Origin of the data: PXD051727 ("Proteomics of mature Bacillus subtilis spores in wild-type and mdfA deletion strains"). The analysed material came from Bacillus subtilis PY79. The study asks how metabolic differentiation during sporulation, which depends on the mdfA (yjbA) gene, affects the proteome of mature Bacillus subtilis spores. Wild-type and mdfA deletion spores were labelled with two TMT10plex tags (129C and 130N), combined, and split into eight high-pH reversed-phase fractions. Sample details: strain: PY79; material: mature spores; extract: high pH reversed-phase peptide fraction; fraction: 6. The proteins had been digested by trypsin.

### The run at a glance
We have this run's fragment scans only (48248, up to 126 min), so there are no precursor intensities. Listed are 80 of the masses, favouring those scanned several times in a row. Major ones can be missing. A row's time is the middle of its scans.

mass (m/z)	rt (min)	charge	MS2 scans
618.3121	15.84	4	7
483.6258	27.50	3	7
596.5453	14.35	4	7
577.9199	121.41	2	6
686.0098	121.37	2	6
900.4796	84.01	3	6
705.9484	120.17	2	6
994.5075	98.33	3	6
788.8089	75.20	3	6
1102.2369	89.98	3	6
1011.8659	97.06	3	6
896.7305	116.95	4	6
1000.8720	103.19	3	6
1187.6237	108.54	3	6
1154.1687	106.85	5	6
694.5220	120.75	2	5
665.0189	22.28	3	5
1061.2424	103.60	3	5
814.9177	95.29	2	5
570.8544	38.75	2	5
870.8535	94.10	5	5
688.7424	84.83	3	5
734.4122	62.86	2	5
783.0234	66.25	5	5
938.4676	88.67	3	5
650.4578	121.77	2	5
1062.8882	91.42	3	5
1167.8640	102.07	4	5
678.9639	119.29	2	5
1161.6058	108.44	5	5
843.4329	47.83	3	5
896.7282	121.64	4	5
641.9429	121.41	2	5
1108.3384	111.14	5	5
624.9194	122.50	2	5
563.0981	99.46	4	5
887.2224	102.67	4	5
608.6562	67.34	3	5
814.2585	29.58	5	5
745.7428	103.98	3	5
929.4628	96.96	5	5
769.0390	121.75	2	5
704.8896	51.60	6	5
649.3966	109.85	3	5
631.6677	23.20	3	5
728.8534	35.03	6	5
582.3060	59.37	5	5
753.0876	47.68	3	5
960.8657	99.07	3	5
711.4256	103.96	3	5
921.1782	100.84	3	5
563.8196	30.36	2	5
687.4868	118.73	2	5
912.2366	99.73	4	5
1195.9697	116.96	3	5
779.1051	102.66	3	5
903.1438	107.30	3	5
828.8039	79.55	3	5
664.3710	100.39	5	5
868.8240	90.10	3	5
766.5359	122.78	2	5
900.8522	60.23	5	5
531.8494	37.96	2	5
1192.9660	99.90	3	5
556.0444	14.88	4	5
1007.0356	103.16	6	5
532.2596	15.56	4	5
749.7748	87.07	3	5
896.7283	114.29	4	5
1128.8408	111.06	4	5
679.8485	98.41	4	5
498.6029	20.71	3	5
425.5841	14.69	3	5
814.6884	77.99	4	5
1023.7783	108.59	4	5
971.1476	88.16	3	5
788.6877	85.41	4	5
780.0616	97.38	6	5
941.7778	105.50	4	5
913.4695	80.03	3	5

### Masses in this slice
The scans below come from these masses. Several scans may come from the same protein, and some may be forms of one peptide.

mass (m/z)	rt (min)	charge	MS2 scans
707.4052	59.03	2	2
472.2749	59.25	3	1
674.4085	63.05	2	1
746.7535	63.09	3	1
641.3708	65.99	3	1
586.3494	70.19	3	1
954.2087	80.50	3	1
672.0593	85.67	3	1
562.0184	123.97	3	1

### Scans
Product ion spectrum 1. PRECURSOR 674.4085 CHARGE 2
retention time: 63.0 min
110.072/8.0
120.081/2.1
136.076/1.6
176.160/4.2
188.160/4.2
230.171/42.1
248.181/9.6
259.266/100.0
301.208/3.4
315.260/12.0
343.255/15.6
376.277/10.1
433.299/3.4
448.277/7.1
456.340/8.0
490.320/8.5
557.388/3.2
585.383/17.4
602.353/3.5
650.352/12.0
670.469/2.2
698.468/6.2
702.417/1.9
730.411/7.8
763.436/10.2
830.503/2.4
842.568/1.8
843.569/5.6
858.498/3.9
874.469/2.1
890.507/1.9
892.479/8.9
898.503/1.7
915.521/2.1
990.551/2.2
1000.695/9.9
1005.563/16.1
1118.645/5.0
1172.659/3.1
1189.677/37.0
Peptide: [+229.1629]-ILELC[+57.0215]GGK[+229.1629] - 99%
Marked peaks:
  230.171 tag ion
  315.260 a1
  343.255 b1
  376.277 y1
  433.299 y2
  456.340 b2
  490.320 y3
  557.388 a3
  585.383 b3
  650.352 y4
  670.469 a4
  698.468 b4
  763.436 y5
  830.503 a5
  858.498 b5
  874.469 y6-H2O
  892.479 y6
  915.521 b6
  1005.563 y7

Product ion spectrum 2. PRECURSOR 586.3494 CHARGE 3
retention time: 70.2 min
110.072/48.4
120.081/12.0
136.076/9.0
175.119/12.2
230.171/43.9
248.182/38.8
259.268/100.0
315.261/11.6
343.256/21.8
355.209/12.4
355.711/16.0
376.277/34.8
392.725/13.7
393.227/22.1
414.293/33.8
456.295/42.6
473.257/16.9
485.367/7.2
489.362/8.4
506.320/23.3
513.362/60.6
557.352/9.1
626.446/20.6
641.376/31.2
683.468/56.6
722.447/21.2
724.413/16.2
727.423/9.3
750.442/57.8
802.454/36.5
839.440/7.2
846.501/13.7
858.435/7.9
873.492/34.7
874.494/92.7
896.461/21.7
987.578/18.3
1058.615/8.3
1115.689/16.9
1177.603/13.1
Peptide: [+229.1629]-IAVIGLGNM[+15.9949]GQPIAR selected as M+2 - 90%
Marked peaks:
  175.119 y1
  230.171 tag ion
  315.261 a1
  343.256 b1
  414.293 b2
  456.295 y4
  485.367 a3
  513.362 b3
  626.446 b4
  641.376 y6
  683.468 b5
  724.413 y7-CH4SO

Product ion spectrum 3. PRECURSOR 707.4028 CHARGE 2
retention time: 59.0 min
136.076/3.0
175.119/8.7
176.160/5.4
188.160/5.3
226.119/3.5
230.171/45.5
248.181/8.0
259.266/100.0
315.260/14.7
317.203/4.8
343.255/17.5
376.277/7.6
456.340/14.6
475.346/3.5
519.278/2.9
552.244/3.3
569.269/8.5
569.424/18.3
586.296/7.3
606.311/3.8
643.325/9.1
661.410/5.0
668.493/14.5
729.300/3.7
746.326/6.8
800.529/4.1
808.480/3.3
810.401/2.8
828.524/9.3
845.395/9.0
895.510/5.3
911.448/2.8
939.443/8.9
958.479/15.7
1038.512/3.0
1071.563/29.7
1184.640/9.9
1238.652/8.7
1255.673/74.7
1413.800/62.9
Peptide: [+229.1629]-IILVC[+57.0215]PQGER - 90%
Marked peaks:
  175.119 y1
  230.171 tag ion
  315.260 a1
  343.255 b1
  456.340 b2
  569.269 y5-NH3
  569.424 b3
  586.296 y5
  668.493 b4
  729.300 y6-NH3
  746.326 y6
  800.529 a5
  828.524 b5
  845.395 y7
  958.479 y8
  1071.563 y9

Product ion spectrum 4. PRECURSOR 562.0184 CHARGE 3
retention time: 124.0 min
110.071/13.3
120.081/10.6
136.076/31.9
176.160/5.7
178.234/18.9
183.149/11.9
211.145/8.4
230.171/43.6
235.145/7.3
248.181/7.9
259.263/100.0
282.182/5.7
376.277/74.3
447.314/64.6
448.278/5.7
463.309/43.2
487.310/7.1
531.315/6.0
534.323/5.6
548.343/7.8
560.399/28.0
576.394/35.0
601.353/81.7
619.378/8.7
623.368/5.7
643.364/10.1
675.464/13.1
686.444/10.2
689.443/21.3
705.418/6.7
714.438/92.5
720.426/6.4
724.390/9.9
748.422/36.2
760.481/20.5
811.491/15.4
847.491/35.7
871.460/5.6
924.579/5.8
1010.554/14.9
Peptide: [+229.1629]-VSANLPLAELAK[+229.1629] - 99%
Marked peaks:
  183.149 int(LP-CO)
  211.145 int(LP)
  230.171 tag ion
  282.182 int(PLA)
  376.277 y1
  447.314 y2
  487.310 b3
  560.399 y3
  601.353 b4
  686.444 a5
  689.443 y4
  714.438 b5
  760.481 y5
  811.491 b6
  924.579 b7

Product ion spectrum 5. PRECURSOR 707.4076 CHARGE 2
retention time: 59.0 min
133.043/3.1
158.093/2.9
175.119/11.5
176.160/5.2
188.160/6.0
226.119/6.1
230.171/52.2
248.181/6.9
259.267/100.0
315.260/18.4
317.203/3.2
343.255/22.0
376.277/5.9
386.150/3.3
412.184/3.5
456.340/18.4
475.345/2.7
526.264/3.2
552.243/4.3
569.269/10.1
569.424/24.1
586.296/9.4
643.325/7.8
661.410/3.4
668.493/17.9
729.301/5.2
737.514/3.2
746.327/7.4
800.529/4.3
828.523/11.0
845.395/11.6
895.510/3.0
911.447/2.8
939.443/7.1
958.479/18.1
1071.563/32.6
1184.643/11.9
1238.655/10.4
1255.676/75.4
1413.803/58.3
Same precursor as scan 3 and at about the same time. Recurring here: that scan's b4, b5, y1, y5, y6, y7, y8 and y9.
Peptide: [+229.1629]-IILVC[+57.0215]PQGER - 99%
Marked peaks:
  133.043 C(cam) immonium
  158.093 y1-NH3
  175.119 y1
  230.171 tag ion
  315.260 a1
  343.255 b1
  386.150 int(C[+57.0215]PQ)
  412.184 int(PQGE)
  456.340 b2
  569.269 y5-NH3
  569.424 b3
  586.296 y5
  668.493 b4
  729.301 y6-NH3
  746.327 y6
  800.529 a5
  828.523 b5
  845.395 y7
  958.479 y8
  1071.563 y9
  1413.803 precursor

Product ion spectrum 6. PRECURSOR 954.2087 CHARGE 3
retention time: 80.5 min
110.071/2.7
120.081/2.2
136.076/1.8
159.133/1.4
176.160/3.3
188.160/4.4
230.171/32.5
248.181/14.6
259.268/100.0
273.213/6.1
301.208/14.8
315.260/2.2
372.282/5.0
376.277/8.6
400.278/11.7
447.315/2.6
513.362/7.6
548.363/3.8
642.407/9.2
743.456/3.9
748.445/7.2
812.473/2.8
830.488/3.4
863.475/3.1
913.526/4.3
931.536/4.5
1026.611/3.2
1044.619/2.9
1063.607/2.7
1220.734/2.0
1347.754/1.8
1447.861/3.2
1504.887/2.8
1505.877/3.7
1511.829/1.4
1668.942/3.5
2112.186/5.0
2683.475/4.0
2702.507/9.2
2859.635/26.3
Peptide: [+229.1629]-AVLETSTLFYGGGIK[+229.1629]DAETAK[+229.1629] selected as M+2 - 99%
Marked peaks:
  120.081 F immonium
  136.076 Y immonium
  230.171 tag ion
  273.213 a1
  301.208 b1
  372.282 a2
  376.277 y1
  400.278 b2
  447.315 y2
  513.362 b3
  548.363 y3
  642.407 b4
  743.456 b5
  748.445 y5
  812.473 b6-H2O
  830.488 b6
  863.475 y6
  913.526 b7-H2O
  931.536 b7
  1026.611 b8-H2O
  1044.619 b8
  1220.734 y7
  1447.861 y10
  1504.887 y11

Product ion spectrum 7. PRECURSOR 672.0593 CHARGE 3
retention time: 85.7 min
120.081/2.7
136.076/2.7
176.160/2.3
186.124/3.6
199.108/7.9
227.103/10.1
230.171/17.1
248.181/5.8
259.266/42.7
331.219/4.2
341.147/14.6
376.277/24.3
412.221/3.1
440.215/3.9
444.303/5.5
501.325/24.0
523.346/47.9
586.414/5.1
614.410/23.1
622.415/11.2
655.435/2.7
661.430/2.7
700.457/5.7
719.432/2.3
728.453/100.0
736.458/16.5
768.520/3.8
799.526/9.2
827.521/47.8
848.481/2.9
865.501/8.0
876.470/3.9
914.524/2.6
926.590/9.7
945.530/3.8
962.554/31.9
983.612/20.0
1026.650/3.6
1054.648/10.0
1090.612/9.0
Peptide: [+229.1629]-AVLETSTLFYGGGIK[+229.1629] - 60%; [+229.1629]-QLRISNQRGNQNK[+229.1629] - 5%
Different peptides fit this precursor.
Marked peaks (best match):
  120.081 F immonium
  136.076 Y immonium
  230.171 tag ion
  376.277 y1
  848.481 y14-H2O++
Apparently also in the isolation window: [+229.1629]-TLGINVVGAPENVFK[+229.1629] (3+), giving b2 444.303, b3 501.325, y2 523.346, b4 614.410, y3 622.415, b5 728.453, y4 736.458, b6 827.521, y5 865.501, b7 926.590, y6 962.554, b8 983.612, b9 1054.648, y8 1090.612

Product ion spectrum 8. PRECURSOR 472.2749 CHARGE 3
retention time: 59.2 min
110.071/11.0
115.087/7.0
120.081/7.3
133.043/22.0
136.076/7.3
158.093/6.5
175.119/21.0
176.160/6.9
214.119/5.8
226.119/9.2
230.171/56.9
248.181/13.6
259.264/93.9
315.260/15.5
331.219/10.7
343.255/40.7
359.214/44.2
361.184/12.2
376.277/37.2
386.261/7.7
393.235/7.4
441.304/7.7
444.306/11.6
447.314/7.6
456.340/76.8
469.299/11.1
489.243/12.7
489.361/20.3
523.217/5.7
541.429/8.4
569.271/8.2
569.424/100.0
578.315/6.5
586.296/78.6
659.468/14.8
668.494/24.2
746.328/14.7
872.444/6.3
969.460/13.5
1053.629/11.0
Peptide: [+229.1629]-IILVC[+57.0215]PQGER selected as M+1 - 99%
Marked peaks:
  133.043 C(cam) immonium
  158.093 y1-NH3
  175.119 y1
  226.119 int(PQ)
  230.171 tag ion
  315.260 a1
  343.255 b1
  361.184 y3
  456.340 b2
  489.243 y4
  541.429 a3
  569.271 y5-NH3
  569.424 b3
  586.296 y5
  668.494 b4
  746.328 y6
  1053.629 b7

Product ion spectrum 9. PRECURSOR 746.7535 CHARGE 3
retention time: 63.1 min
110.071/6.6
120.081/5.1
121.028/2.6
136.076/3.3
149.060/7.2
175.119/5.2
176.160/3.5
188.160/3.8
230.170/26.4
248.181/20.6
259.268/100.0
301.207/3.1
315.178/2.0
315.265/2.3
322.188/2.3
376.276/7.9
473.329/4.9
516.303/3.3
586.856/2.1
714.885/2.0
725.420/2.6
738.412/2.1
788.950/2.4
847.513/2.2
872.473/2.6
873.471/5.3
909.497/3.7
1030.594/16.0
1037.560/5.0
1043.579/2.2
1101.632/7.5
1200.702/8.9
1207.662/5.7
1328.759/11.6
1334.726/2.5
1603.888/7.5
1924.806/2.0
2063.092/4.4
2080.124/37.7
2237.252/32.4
Peptide: [+229.1629]-AQEK[+229.1629]DAVQFQVVNFR selected as M+1 - 99%
Marked peaks:
  120.081 F immonium
  175.119 y1
  230.170 tag ion
  301.207 b1
  322.188 y2
  738.412 b9++
  909.497 y7
  1030.594 b5
  1037.560 y8
  1101.632 b6
  1200.702 b7
  1207.662 y10
  1328.759 b8
  1603.888 b10
  2237.252 precursor

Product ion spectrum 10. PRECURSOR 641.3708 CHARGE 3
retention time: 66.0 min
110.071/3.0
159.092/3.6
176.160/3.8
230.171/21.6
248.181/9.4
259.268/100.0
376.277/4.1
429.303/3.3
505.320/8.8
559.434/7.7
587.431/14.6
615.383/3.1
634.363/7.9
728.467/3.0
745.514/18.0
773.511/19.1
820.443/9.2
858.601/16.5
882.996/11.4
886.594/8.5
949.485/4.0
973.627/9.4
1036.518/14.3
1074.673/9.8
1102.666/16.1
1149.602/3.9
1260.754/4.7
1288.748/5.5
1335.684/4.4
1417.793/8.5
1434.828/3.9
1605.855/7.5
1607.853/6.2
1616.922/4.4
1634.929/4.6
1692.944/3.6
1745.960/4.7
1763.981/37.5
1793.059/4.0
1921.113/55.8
Peptide: [+229.1629]-K[+229.1629]WISEWEK[+229.1629]E - 99%
Marked peaks:
  159.092 W immonium
  230.171 tag ion
  505.320 y2
  559.434 a1
  587.431 b1
  634.363 y3
  745.514 a2
  773.511 b2
  820.443 y4
  858.601 a3
  886.594 b3
  949.485 y5
  973.627 b4
  1036.518 y6
  1074.673 a5
  1102.666 b5
  1149.602 y7
  1260.754 a6
  1288.748 b6
  1335.684 y8
  1417.793 b7

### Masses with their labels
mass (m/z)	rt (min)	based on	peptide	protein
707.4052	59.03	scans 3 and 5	[+229.1629]-IILVC[+57.0215]PQGER	trmD
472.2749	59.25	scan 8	[+229.1629]-IILVC[+57.0215]PQGER selected as M+1	trmD
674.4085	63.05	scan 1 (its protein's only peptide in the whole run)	[+229.1629]-ILELC[+57.0215]GGK[+229.1629]	ybbF (rests on one peptide)
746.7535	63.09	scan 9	[+229.1629]-AQEK[+229.1629]DAVQFQVVNFR selected as M+1	trmD
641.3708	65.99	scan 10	[+229.1629]-K[+229.1629]WISEWEK[+229.1629]E	trmD
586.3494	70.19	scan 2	[+229.1629]-IAVIGLGNM[+15.9949]GQPIAR selected as M+2	yfjR
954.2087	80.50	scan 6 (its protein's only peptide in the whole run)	[+229.1629]-AVLETSTLFYGGGIK[+229.1629]DAETAK[+229.1629] selected as M+2	pcrB (rests on one peptide)
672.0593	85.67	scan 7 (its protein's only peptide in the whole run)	[+229.1629]-AVLETSTLFYGGGIK[+229.1629] (uncertain)	pcrB, if the peptide is right (rests on one peptide)
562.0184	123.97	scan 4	[+229.1629]-VSANLPLAELAK[+229.1629]	yfjR

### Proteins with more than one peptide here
- Scans 2 and 4: 2 peptides of Uncharacterized oxidoreductase YfjR (yfjR, O34969). These scans cover residues 3-17 and 251-262 of its 286 residues.
- Scans 3, 5, 8, 9 and 10: 3 peptides of tRNA (guanine-N(1)-)-methyltransferase (trmD, O31741). These scans cover residues 25-39, 84-93 and 235-243 of its 243 residues.